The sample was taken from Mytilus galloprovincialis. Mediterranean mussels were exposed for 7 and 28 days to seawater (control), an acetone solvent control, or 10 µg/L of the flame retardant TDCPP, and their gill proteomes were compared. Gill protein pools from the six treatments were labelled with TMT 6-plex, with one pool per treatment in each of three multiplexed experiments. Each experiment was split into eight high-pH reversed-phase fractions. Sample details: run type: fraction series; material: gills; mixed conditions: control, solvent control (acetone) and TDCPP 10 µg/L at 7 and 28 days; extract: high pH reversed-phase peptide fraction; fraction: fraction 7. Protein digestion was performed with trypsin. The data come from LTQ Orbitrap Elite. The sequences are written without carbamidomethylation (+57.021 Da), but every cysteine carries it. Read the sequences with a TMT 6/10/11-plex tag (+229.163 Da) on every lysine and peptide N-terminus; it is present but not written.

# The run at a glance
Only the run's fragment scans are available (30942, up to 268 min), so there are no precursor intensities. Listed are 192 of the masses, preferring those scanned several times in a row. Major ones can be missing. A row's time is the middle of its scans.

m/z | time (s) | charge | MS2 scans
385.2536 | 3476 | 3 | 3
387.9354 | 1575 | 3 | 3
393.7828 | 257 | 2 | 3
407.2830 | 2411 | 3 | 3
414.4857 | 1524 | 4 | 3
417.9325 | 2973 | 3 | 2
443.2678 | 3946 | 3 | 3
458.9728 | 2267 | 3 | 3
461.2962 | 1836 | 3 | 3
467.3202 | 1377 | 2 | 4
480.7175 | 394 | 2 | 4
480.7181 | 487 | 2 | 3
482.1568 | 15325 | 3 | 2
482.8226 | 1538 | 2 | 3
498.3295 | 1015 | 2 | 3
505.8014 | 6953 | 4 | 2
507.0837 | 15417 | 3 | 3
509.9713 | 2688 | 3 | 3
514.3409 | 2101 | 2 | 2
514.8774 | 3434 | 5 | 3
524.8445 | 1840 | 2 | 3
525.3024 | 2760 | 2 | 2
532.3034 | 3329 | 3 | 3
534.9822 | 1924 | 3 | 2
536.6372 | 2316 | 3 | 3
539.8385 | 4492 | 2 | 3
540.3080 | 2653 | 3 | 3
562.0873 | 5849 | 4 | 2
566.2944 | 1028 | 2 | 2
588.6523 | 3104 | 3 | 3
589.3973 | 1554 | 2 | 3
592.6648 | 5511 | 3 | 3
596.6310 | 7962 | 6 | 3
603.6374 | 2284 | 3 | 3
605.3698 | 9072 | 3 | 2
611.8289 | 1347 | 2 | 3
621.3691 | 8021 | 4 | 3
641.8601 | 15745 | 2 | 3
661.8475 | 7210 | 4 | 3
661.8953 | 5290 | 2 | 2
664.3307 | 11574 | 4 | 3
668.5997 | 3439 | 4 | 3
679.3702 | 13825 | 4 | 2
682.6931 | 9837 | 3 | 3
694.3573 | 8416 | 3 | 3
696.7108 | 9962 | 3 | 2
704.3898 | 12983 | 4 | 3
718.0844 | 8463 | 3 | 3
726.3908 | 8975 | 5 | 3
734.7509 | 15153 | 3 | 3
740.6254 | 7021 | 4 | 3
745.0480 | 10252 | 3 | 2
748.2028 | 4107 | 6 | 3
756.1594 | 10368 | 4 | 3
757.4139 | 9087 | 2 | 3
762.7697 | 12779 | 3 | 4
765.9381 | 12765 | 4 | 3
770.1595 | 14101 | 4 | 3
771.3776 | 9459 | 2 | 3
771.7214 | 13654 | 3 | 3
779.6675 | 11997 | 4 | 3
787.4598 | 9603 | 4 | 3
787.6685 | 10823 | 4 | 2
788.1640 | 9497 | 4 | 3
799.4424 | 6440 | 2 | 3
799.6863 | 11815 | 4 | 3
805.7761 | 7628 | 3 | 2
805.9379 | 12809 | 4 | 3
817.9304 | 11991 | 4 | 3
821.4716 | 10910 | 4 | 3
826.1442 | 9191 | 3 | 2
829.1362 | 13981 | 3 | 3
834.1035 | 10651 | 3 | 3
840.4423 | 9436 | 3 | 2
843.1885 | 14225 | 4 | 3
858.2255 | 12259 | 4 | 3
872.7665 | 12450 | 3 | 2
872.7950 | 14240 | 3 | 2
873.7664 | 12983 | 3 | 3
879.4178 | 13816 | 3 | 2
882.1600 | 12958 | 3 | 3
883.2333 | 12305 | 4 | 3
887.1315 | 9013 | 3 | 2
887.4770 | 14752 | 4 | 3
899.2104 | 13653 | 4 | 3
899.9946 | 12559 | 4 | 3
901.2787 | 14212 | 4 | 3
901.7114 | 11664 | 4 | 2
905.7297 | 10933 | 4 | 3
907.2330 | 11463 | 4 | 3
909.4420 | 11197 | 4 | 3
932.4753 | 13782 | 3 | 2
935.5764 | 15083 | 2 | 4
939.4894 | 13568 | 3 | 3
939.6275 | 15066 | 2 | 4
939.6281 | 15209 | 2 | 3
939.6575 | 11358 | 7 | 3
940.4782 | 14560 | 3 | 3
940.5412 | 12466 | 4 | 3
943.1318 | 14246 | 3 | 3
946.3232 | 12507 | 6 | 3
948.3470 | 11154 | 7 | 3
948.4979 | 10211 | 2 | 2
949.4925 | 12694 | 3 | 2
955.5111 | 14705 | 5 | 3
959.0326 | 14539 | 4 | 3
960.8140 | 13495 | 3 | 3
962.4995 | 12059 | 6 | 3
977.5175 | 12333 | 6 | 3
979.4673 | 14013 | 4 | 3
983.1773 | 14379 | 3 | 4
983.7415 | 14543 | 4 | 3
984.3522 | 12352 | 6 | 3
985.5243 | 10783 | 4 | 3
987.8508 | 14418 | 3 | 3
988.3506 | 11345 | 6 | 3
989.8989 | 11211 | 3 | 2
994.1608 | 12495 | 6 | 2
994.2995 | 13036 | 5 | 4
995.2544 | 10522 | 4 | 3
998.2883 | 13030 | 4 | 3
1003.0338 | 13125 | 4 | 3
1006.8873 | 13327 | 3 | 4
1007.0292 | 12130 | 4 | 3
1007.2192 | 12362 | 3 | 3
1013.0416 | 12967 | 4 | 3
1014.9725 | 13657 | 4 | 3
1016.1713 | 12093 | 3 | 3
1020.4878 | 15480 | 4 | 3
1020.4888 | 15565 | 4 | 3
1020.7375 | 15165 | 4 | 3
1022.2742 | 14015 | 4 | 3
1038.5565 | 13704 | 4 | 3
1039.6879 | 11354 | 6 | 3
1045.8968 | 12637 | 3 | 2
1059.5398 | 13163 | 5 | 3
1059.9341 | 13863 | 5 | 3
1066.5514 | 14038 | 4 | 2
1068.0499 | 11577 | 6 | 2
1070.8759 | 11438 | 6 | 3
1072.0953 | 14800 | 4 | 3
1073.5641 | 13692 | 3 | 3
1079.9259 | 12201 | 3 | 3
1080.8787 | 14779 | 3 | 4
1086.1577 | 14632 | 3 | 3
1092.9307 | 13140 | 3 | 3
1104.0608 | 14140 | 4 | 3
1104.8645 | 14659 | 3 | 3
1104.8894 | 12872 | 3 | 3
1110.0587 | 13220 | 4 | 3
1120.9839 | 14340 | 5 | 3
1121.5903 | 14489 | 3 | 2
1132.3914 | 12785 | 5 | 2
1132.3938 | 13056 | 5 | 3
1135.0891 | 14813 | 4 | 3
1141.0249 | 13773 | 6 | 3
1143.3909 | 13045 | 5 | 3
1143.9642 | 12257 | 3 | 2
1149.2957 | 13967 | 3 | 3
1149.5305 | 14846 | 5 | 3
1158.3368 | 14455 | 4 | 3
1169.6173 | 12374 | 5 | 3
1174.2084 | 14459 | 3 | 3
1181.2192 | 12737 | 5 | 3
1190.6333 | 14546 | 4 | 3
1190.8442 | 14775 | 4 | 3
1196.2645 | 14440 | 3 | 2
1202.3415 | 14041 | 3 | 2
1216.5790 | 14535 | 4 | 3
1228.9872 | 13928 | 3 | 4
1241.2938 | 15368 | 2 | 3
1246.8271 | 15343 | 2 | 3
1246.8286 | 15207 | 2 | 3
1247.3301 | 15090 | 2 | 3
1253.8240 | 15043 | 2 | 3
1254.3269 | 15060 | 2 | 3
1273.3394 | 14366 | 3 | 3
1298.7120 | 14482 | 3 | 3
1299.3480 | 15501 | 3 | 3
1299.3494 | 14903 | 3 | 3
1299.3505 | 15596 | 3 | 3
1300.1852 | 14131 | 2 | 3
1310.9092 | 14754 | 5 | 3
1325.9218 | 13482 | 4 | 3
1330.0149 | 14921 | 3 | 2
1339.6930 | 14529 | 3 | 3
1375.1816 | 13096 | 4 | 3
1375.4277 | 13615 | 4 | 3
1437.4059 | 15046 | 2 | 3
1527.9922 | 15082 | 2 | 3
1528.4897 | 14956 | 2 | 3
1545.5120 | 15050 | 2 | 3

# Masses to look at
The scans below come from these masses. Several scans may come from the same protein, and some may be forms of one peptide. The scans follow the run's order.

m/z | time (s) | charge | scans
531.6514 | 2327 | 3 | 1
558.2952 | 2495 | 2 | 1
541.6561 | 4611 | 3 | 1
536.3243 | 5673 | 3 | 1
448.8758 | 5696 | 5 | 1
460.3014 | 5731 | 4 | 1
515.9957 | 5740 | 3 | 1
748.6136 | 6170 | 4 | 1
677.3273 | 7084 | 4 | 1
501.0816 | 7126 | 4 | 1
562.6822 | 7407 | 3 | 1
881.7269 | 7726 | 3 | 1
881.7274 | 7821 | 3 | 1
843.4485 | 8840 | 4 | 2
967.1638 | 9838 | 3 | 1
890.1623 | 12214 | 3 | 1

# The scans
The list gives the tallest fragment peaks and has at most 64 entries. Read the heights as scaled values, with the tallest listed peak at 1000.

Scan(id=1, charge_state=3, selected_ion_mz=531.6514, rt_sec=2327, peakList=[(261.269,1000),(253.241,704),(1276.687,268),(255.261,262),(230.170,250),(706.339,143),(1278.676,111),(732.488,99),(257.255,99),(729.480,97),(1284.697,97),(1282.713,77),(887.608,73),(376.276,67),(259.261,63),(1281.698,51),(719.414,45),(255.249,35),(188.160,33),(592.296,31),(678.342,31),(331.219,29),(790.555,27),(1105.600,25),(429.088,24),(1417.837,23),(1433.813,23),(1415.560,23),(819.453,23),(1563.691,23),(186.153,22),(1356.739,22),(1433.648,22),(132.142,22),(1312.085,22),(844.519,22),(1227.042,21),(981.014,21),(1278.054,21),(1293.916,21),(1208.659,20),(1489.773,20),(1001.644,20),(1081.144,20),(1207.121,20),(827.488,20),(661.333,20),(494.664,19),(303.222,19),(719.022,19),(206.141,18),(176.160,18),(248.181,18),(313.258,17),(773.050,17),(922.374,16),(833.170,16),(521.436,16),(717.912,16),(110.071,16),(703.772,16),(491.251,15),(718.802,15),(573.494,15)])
Fragment ions: 376.276 -> y1; 790.555 -> y3; 887.608 -> y4; 1001.644 -> y5; 331.219 -> b1; 491.251 -> b2; 592.296 -> b3; 706.339 -> b4; 303.222 -> a1; 678.342 -> a4; 230.170 -> intact tag
Putative peptide: TCTNPGKK
P(correct): 0.90

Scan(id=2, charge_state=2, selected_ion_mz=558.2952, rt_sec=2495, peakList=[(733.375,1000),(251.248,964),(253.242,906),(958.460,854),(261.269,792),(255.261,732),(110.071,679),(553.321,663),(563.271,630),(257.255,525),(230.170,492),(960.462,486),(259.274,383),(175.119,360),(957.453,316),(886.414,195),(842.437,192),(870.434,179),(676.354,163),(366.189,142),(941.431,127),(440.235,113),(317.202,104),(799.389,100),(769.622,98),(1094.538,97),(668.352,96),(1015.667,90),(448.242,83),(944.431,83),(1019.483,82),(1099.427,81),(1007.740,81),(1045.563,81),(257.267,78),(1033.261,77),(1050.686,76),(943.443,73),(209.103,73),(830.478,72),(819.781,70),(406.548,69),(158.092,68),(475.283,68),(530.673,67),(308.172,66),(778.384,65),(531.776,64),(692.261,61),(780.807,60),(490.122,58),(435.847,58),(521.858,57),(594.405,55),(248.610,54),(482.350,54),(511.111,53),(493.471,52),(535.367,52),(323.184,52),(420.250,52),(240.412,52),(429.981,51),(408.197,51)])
Fragment ions: 175.119 -> y1; 440.235 -> y4; 553.321 -> y5; 668.352 -> y6; 799.389 -> y7; 317.202 -> b1; 448.242 -> b2; 563.271 -> b3; 676.354 -> b4; 733.375 -> b5; 870.434 -> b6; 158.092 -> y1-17; 366.189 -> y3-17; 420.250 -> a2; 842.437 -> a6; 308.172 -> internal LGH; 110.071 -> imm. H; 230.170 -> intact tag
Putative peptide: SMDLGHAR
P(correct): 0.99

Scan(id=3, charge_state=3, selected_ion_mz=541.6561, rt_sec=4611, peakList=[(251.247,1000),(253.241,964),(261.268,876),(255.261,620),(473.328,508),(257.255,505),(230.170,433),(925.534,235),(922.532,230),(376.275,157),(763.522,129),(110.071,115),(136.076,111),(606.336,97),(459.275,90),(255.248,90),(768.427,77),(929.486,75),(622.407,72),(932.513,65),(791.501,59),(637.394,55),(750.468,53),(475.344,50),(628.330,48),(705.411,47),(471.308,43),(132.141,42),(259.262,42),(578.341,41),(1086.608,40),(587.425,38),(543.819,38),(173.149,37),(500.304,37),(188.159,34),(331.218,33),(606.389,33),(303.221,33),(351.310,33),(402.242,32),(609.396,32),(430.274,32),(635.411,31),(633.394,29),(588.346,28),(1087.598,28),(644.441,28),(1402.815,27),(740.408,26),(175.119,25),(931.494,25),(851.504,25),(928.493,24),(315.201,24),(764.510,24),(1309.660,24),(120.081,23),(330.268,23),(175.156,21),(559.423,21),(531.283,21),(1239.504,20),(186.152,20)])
Fragment ions: 376.275 -> y1; 473.328 -> y2; 588.346 -> y3; 587.425 -> b1; 644.441 -> b2; 791.501 -> b3; 559.423 -> a1; 763.522 -> a3; 120.081 -> imm. F; 230.170 -> intact tag
Putative peptide: KGFPM(+15.99)DPK
P(correct): 0.90

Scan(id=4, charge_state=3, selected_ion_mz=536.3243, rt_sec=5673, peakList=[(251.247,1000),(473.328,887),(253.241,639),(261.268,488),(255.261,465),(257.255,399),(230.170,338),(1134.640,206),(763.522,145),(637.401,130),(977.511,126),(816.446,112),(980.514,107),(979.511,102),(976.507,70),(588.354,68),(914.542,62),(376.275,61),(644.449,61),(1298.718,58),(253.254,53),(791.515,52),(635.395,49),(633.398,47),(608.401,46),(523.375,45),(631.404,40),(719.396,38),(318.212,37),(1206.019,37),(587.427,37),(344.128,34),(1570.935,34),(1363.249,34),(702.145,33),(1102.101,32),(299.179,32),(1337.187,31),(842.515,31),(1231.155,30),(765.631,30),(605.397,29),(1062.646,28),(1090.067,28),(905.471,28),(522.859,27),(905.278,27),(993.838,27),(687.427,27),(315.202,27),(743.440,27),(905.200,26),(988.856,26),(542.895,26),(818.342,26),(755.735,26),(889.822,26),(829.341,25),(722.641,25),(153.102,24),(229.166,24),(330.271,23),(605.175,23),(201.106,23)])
Relative to scan 3, the neutral mass is about 16.00 Da lighter. Recurring here: that scan's b1, b2, b3, y1, y2 and y3.
Fragment ions: 376.275 -> y1; 473.328 -> y2; 588.354 -> y3; 719.396 -> y4; 816.446 -> y5; 587.427 -> b1; 644.449 -> b2; 791.515 -> b3; 1134.640 -> b6; 763.522 -> a3; 344.128 -> internal PMD; 230.170 -> intact tag
Putative peptide: KGFPMDPK
P(correct): 0.99

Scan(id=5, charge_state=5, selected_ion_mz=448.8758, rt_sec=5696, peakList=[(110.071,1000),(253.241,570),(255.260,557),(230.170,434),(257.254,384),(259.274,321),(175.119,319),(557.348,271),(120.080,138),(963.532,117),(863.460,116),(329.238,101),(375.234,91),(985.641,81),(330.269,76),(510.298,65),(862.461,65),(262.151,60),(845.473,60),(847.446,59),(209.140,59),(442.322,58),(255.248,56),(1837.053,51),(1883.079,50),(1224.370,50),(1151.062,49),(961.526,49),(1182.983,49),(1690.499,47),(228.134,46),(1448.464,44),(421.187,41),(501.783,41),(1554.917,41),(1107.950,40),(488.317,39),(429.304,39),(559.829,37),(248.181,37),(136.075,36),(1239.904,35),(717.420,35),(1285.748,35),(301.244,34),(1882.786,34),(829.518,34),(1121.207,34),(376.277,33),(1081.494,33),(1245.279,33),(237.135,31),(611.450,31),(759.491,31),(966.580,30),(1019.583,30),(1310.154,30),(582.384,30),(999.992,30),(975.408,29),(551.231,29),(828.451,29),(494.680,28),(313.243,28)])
Fragment ions: 175.119 -> y1; 421.187 -> y3; 1019.583 -> y6; 510.298 -> y6^2; 559.829 -> y7^2; 329.238 -> b1; 442.322 -> b2; 557.348 -> b3; 985.641 -> b5; 501.783 -> y6-17^2; 301.244 -> a1; 717.420 -> internal LKMD; 110.071 -> imm. H; 230.170 -> intact tag
Putative peptide: VLDKAHVQLKMDR
P(correct): 0.99

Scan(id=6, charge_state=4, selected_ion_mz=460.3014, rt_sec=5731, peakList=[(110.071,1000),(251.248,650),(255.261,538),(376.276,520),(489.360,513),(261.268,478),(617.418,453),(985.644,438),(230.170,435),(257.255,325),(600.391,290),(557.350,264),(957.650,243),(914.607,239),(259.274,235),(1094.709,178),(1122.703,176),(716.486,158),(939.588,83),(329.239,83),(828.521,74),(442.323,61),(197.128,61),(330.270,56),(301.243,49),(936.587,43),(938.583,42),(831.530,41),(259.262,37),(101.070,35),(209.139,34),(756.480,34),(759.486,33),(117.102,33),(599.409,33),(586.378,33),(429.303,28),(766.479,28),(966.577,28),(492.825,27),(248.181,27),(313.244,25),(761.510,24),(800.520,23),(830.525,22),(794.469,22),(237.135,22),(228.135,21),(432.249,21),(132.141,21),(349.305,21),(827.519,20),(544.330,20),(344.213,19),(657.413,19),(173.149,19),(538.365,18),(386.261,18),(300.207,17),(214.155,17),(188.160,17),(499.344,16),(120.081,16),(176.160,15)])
Against scan 5, this peptide measures about 402.17 Da lighter. Recurring here: scan 5's b1, b2, b3 and b5. Moved by the same mass: scan 5's y6 to 617.418 (y3 here).
Fragment ions: 376.276 -> y1; 489.360 -> y2; 617.418 -> y3; 716.486 -> y4; 329.239 -> b1; 442.323 -> b2; 557.350 -> b3; 914.607 -> b4; 985.644 -> b5; 1122.703 -> b6; 599.409 -> y3-18; 600.391 -> y3-17; 301.243 -> a1; 957.650 -> a5; 1094.709 -> a6; 209.139 -> internal HV-28; 228.135 -> internal VQ; 237.135 -> internal HV; 429.303 -> internal KA; 544.330 -> internal DKA; 586.378 -> internal LDK; 657.413 -> internal LDKA; 101.070 -> imm. Q; 110.071 -> imm. H; 230.170 -> intact tag
Putative peptide: VLDKAHVQLK
P(correct): 0.99

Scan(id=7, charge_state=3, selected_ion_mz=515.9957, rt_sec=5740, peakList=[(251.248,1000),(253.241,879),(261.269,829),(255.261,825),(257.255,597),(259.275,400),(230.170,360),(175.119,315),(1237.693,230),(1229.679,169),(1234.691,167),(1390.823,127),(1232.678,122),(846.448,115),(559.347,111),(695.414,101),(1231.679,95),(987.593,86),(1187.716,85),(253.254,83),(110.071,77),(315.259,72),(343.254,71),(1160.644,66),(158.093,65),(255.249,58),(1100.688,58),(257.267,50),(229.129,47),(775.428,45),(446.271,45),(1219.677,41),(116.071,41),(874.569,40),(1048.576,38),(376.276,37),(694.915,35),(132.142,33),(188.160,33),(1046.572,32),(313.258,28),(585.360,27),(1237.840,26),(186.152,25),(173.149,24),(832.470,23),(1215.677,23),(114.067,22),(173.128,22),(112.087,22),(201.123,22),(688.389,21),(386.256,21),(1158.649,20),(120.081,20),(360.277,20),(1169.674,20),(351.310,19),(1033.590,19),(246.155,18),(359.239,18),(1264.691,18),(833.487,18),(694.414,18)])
Fragment ions: 175.119 -> y1; 246.155 -> y2; 359.239 -> y3; 446.271 -> y4; 559.347 -> y5; 688.389 -> y6; 775.428 -> y7; 343.254 -> b1; 1100.688 -> b6; 1187.716 -> b7; 158.093 -> y1-17; 229.129 -> y2-17; 585.360 -> b7-18^2; 315.259 -> a1; 112.087 -> imm. R-17; 230.170 -> intact tag
Putative peptide: LKASELSLAR
P(correct): 0.90

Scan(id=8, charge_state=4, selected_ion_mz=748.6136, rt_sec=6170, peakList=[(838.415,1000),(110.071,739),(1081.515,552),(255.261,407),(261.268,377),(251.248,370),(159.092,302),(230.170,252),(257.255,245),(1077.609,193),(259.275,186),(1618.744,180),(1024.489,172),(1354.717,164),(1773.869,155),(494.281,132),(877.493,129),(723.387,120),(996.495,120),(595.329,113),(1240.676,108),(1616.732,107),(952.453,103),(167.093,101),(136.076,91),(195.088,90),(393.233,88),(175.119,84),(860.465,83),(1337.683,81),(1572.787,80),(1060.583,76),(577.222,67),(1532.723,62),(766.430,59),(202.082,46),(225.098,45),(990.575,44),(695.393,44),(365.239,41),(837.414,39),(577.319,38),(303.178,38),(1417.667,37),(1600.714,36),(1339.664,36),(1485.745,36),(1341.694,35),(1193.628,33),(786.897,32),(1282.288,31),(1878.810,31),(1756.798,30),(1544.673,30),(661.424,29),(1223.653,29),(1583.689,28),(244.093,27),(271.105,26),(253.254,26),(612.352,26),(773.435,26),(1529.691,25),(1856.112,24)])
Fragment ions: 175.119 -> y1; 661.424 -> y3; 877.493 -> y5; 990.575 -> y6; 1077.609 -> y7; 1240.676 -> y8; 1354.717 -> y9; 1485.745 -> y10; 1572.787 -> y11; 786.897 -> y11^2; 1773.869 -> y13; 393.233 -> b1; 494.281 -> b2; 595.329 -> b3; 723.387 -> b4; 838.415 -> b5; 1024.489 -> b6; 1081.515 -> b7; 773.435 -> y4-17; 860.465 -> y5-17; 1060.583 -> y7-17; 1223.653 -> y8-17; 1337.683 -> y9-17; 577.319 -> b3-18; 365.239 -> a1; 695.393 -> a4; 996.495 -> a6; 167.093 -> internal GH-28; 195.088 -> internal GH; 202.082 -> internal SN; 225.098 -> internal HS; 244.093 -> internal QD; 110.071 -> imm. H; 136.076 -> imm. Y; 159.092 -> imm. W; 230.170 -> intact tag
Putative peptide: YTTQDWGHSNSMNYSLSEKER
P(correct): 0.99

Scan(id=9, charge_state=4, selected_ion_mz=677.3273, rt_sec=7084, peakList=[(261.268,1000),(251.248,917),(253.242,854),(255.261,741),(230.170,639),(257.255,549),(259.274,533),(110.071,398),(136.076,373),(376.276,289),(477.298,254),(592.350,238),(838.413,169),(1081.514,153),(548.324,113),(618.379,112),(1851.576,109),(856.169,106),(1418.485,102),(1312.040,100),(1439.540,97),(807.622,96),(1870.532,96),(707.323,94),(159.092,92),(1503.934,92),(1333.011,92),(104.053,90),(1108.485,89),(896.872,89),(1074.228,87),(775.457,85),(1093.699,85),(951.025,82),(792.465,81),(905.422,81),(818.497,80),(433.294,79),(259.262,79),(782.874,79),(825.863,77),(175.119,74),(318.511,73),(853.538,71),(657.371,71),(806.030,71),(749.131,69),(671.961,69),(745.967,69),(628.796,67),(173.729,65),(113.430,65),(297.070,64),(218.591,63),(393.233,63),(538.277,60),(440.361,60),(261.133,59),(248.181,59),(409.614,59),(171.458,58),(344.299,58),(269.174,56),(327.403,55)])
Compared with scan 8, this peptide measures about 285.15 Da lighter. Shared peaks include that scan's b1, b5 and b7. Shifted by that mass: scan 8's y3 to 376.276 (y1 here), y5 to 592.350 (y3 here), y7 to 792.465 (y5 here).
Fragment ions: 376.276 -> y1; 592.350 -> y3; 792.465 -> y5; 393.233 -> b1; 838.413 -> b5; 1081.514 -> b7; 104.053 -> imm. M; 110.071 -> imm. H; 136.076 -> imm. Y; 159.092 -> imm. W; 230.170 -> intact tag
Putative peptide: YTTQDWGHSNSMNYSLSEK
P(correct): 0.90

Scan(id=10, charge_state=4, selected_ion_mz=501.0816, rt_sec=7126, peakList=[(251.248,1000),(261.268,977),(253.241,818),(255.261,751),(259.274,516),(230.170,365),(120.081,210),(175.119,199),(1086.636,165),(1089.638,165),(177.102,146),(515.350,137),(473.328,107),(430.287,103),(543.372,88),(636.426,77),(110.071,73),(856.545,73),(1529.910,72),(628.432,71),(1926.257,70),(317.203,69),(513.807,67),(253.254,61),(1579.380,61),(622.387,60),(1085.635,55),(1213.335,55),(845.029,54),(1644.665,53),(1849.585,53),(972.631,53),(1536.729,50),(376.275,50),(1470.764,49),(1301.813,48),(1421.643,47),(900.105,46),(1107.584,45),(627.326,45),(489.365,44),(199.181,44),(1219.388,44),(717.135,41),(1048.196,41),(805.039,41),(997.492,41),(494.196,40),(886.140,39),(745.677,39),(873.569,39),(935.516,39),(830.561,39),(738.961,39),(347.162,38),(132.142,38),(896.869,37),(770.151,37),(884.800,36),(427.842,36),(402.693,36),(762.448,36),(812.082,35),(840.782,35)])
Fragment ions: 175.119 -> y1; 873.569 -> y5; 972.631 -> y6; 317.203 -> b1; 430.287 -> b2; 543.372 -> b3; 622.387 -> b7^2; 515.350 -> y2-17; 628.432 -> y3-17; 856.545 -> y5-17; 230.170 -> intact tag
Putative peptide: SLIKEVDIIKR
P(correct): 0.90

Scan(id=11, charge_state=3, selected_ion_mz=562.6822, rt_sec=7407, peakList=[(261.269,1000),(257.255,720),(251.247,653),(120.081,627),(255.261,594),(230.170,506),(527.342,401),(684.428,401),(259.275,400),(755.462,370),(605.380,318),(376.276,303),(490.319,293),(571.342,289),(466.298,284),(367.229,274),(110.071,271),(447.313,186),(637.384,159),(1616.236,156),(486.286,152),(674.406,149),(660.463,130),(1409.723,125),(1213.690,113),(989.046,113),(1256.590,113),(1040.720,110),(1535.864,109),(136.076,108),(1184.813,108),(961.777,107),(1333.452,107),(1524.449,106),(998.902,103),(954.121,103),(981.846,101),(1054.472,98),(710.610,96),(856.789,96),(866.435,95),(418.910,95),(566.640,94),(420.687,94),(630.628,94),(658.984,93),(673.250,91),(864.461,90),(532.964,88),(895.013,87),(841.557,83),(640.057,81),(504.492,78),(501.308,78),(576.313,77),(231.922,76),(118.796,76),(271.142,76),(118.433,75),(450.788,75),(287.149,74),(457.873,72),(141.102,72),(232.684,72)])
Fragment ions: 376.276 -> y1; 447.313 -> y2; 605.380 -> y4; 466.298 -> y7^2; 571.342 -> b4; 684.428 -> b5; 755.462 -> b6; 230.170 -> intact tag
Putative peptide: AAQALAVNISAAK
P(correct): 0.99

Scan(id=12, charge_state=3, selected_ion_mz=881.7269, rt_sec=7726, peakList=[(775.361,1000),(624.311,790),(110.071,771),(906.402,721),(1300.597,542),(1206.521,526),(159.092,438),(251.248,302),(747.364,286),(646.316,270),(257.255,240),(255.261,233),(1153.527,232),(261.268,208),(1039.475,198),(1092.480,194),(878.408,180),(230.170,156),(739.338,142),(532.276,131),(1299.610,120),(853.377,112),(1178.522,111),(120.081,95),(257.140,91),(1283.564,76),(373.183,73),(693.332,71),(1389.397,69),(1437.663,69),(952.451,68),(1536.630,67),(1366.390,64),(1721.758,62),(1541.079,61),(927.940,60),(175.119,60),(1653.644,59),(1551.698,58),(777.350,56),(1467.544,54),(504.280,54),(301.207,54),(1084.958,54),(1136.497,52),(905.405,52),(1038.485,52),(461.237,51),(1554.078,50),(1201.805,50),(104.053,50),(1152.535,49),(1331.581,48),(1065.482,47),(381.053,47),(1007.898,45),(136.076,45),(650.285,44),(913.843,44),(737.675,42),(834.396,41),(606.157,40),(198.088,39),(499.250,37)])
Fragment ions: 175.119 -> y1; 624.311 -> y5; 739.338 -> y6; 853.377 -> y7; 952.451 -> y8; 1039.475 -> y9; 1153.527 -> y10; 1300.597 -> y11; 1437.663 -> y12; 1551.698 -> y13; 301.207 -> b1; 461.237 -> b2; 532.276 -> b3; 646.316 -> b4; 775.361 -> b5; 906.402 -> b6; 1092.480 -> b7; 1206.521 -> b8; 373.183 -> y3-17; 1136.497 -> y10-17; 1283.564 -> y11-17; 504.280 -> a3; 747.364 -> a5; 878.408 -> a6; 1178.522 -> a8; 104.053 -> imm. M; 110.071 -> imm. H; 120.081 -> imm. F; 159.092 -> imm. W; 230.170 -> intact tag
Putative peptide: ACANEMWNHFNSVNN(+0.98)SFNTR
P(correct): 0.99

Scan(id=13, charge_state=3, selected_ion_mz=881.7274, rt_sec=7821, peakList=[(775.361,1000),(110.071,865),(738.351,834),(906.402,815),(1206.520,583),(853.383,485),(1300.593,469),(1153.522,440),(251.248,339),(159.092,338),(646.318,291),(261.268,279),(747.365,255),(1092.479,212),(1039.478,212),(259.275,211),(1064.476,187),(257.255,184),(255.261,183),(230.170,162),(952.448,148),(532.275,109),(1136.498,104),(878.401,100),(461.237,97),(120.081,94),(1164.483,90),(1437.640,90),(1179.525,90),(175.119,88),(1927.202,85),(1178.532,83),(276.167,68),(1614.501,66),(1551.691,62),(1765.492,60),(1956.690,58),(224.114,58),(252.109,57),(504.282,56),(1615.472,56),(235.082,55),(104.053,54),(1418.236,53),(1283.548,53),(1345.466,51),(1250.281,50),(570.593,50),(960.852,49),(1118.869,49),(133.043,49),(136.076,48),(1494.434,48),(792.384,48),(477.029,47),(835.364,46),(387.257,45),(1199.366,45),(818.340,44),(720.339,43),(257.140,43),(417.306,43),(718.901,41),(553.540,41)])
Same precursor as scan 12, but 2 min later. A modification may sit on another residue here, which would move the fragments between the two sites. Recurring here: scan 12's y1, y7, y8, y9, y10, y11, y12 and y13.
Fragment ions: 175.119 -> y1; 276.167 -> y2; 738.351 -> y6; 853.383 -> y7; 952.448 -> y8; 1039.478 -> y9; 1153.522 -> y10; 1300.593 -> y11; 1437.640 -> y12; 1551.691 -> y13; 461.237 -> b2; 532.275 -> b3; 646.318 -> b4; 775.361 -> b5; 906.402 -> b6; 1092.479 -> b7; 1206.520 -> b8; 720.339 -> y6-18; 835.364 -> y7-18; 1136.498 -> y10-17; 504.282 -> a3; 747.365 -> a5; 878.401 -> a6; 1178.532 -> a8; 224.114 -> internal NH-28; 252.109 -> internal NH; 104.053 -> imm. M; 110.071 -> imm. H; 120.081 -> imm. F; 133.043 -> imm. C(cam); 159.092 -> imm. W; 230.170 -> intact tag
Putative peptide: ACANEMWNHFNSVN(+0.98)NSFNTR
P(correct): 0.99

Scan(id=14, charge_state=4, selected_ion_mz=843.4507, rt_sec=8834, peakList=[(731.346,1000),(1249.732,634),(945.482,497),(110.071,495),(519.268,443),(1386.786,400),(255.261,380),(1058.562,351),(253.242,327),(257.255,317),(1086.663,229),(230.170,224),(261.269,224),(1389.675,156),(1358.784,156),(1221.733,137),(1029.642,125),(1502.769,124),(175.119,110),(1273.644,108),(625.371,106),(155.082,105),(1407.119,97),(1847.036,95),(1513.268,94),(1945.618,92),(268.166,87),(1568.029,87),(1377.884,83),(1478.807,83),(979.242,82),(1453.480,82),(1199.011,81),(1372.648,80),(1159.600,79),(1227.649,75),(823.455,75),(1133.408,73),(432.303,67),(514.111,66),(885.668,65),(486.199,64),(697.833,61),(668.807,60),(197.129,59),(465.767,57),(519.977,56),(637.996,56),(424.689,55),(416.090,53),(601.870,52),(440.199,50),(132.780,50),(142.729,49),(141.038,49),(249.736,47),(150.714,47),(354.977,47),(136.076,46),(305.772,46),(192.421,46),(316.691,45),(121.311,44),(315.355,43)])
Fragment ions: 175.119 -> y1; 519.268 -> y4; 731.346 -> y6; 945.482 -> y8; 1058.562 -> y9; 1159.600 -> y10; 1273.644 -> y11; 1029.642 -> b6; 1086.663 -> b7; 1249.732 -> b8; 625.371 -> b8^2; 1386.786 -> b9; 1221.733 -> a8; 1358.784 -> a9; 155.082 -> internal PG; 268.166 -> internal PGI; 486.199 -> internal PDSW; 110.071 -> imm. H; 136.076 -> imm. Y; 230.170 -> intact tag
Putative peptide: NKSAGIGYHPGIESIDNTITIPDSWAR
P(correct): 0.90

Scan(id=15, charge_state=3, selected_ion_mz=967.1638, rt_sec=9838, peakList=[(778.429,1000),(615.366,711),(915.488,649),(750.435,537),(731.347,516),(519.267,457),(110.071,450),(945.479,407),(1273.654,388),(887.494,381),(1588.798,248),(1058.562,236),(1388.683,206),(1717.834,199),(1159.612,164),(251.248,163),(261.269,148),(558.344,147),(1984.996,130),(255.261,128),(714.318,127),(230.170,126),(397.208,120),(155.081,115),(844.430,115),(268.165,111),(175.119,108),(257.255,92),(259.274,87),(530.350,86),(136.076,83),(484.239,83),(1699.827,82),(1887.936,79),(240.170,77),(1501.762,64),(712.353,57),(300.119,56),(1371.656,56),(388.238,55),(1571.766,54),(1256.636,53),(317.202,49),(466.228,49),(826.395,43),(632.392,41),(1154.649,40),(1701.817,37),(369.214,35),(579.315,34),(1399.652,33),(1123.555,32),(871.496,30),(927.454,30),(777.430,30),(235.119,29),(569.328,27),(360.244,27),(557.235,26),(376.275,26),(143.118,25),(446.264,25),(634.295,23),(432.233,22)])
Compared with scan 14, the neutral mass is about 471.30 Da lighter. The peaks in common include scan 14's y1, y4, y6, y8, y9, y10 and y11. Shifted by that mass: that scan's b6 to 558.344 (b4 here), b7 to 615.366 (b5 here), b8 to 778.429 (b6 here), b9 to 915.488 (b7 here).
Fragment ions: 175.119 -> y1; 432.233 -> y3; 519.267 -> y4; 634.295 -> y5; 731.347 -> y6; 844.430 -> y7; 945.479 -> y8; 1058.562 -> y9; 1159.612 -> y10; 1273.654 -> y11; 1388.683 -> y12; 1501.762 -> y13; 1588.798 -> y14; 1717.834 -> y15; 1887.936 -> y17; 1984.996 -> y18; 1256.636 -> y23^2; 317.202 -> b1; 388.238 -> b2; 558.344 -> b4; 615.366 -> b5; 778.429 -> b6; 915.488 -> b7; 714.318 -> y6-17; 1371.656 -> y12-17; 1571.766 -> y14-17; 1699.827 -> y15-18; 360.244 -> a2; 530.350 -> a4; 750.435 -> a6; 887.494 -> a7; 155.081 -> internal PG; 235.119 -> internal HP; 268.165 -> internal PGI; 300.119 -> internal PDS; 397.208 -> internal PGIE; 484.239 -> internal PGIES; 557.235 -> internal PDSWA; 110.071 -> imm. H; 136.076 -> imm. Y; 230.170 -> intact tag
Putative peptide: SAGIGYHPGIESIDNTITIPDSWAR
P(correct): 0.99

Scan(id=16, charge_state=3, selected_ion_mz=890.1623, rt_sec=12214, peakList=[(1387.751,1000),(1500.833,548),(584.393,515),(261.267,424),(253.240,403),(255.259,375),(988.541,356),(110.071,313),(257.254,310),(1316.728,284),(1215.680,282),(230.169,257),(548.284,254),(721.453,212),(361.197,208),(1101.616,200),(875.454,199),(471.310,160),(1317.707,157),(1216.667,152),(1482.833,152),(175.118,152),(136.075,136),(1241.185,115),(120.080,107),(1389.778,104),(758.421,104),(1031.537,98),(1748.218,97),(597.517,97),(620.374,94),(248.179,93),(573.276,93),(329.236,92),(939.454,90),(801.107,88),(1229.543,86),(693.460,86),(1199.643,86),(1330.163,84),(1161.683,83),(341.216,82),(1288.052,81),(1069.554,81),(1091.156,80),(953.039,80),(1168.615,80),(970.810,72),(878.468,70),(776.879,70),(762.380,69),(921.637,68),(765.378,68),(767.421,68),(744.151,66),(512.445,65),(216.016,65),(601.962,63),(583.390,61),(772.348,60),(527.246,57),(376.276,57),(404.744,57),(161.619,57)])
Fragment ions: 175.118 -> y1; 548.284 -> y4; 762.380 -> y6; 875.454 -> y7; 988.541 -> y8; 1101.616 -> y9; 1215.680 -> y10; 1316.728 -> y11; 1387.751 -> y12; 1500.833 -> y13; 471.310 -> b2; 584.393 -> b3; 721.453 -> b4; 404.744 -> b5^2; 1069.554 -> b7; 1168.615 -> b8; 1482.833 -> y13-18; 693.460 -> a4; 341.216 -> internal NLL; 110.071 -> imm. H; 230.169 -> intact tag
Putative peptide: QLLHSCTVIATNLLLVDEIMR
P(correct): 0.99

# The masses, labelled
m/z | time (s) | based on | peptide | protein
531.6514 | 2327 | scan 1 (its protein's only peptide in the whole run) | TCTNPGKK | Uncharacterized protein (A0A8B6DVH4) (rests on one peptide)
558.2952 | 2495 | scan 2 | SMDLGHAR | Tektin (A0A8B6HQ37)
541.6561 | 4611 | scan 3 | KGFPM(+15.99)DPK | Tektin (A0A8B6HQ37)
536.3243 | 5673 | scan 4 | KGFPMDPK | Tektin (A0A8B6HQ37)
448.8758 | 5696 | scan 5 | VLDKAHVQLKMDR | Tektin (A0A8B6HQ37)
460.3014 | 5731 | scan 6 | VLDKAHVQLK | Tektin (A0A8B6HQ37)
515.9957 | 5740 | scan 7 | LKASELSLAR | Tektin (A0A8B6HQ37)
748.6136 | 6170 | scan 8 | YTTQDWGHSNSMNYSLSEKER | Tektin (A0A8B6HQ37)
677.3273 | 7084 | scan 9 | YTTQDWGHSNSMNYSLSEK | Tektin (A0A8B6HQ37)
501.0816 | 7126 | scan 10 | SLIKEVDIIKR | Tektin (A0A8B6HQ37)
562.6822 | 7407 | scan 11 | AAQALAVNISAAK | T-complex protein 1 subunit zeta (A0A8B6F9J1)
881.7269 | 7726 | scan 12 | ACANEMWNHFNSVNN(+0.98)SFNTR | Tektin (A0A8B6HQ37)
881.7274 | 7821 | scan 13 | ACANEMWNHFNSVN(+0.98)NSFNTR | Tektin (A0A8B6HQ37)
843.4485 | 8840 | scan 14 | NKSAGIGYHPGIESIDNTITIPDSWAR | Tektin (A0A8B6HQ37)
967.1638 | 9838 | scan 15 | SAGIGYHPGIESIDNTITIPDSWAR | Tektin (A0A8B6HQ37)
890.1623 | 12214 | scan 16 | QLLHSCTVIATNLLLVDEIMR | T-complex protein 1 subunit zeta (A0A8B6F9J1)

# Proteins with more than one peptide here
- Scans 2, 3, 4, 5, 6, 7, 8, 9, 10, 12, 13, 14 and 15: 11 peptides of Tektin (MGAL_10B037938, A0A8B6HQ37). These scans cover residues 67-74, 88-108, 212-222, 230-242, 270-296, 325-344, 432-441 and 472-479 of its 489 residues.
- Scans 11 and 16: 2 peptides of T-complex protein 1 subunit zeta (MGAL_10B007667, A0A8B6F9J1). These scans cover residues 16-28 and 503-523 of its 531 residues.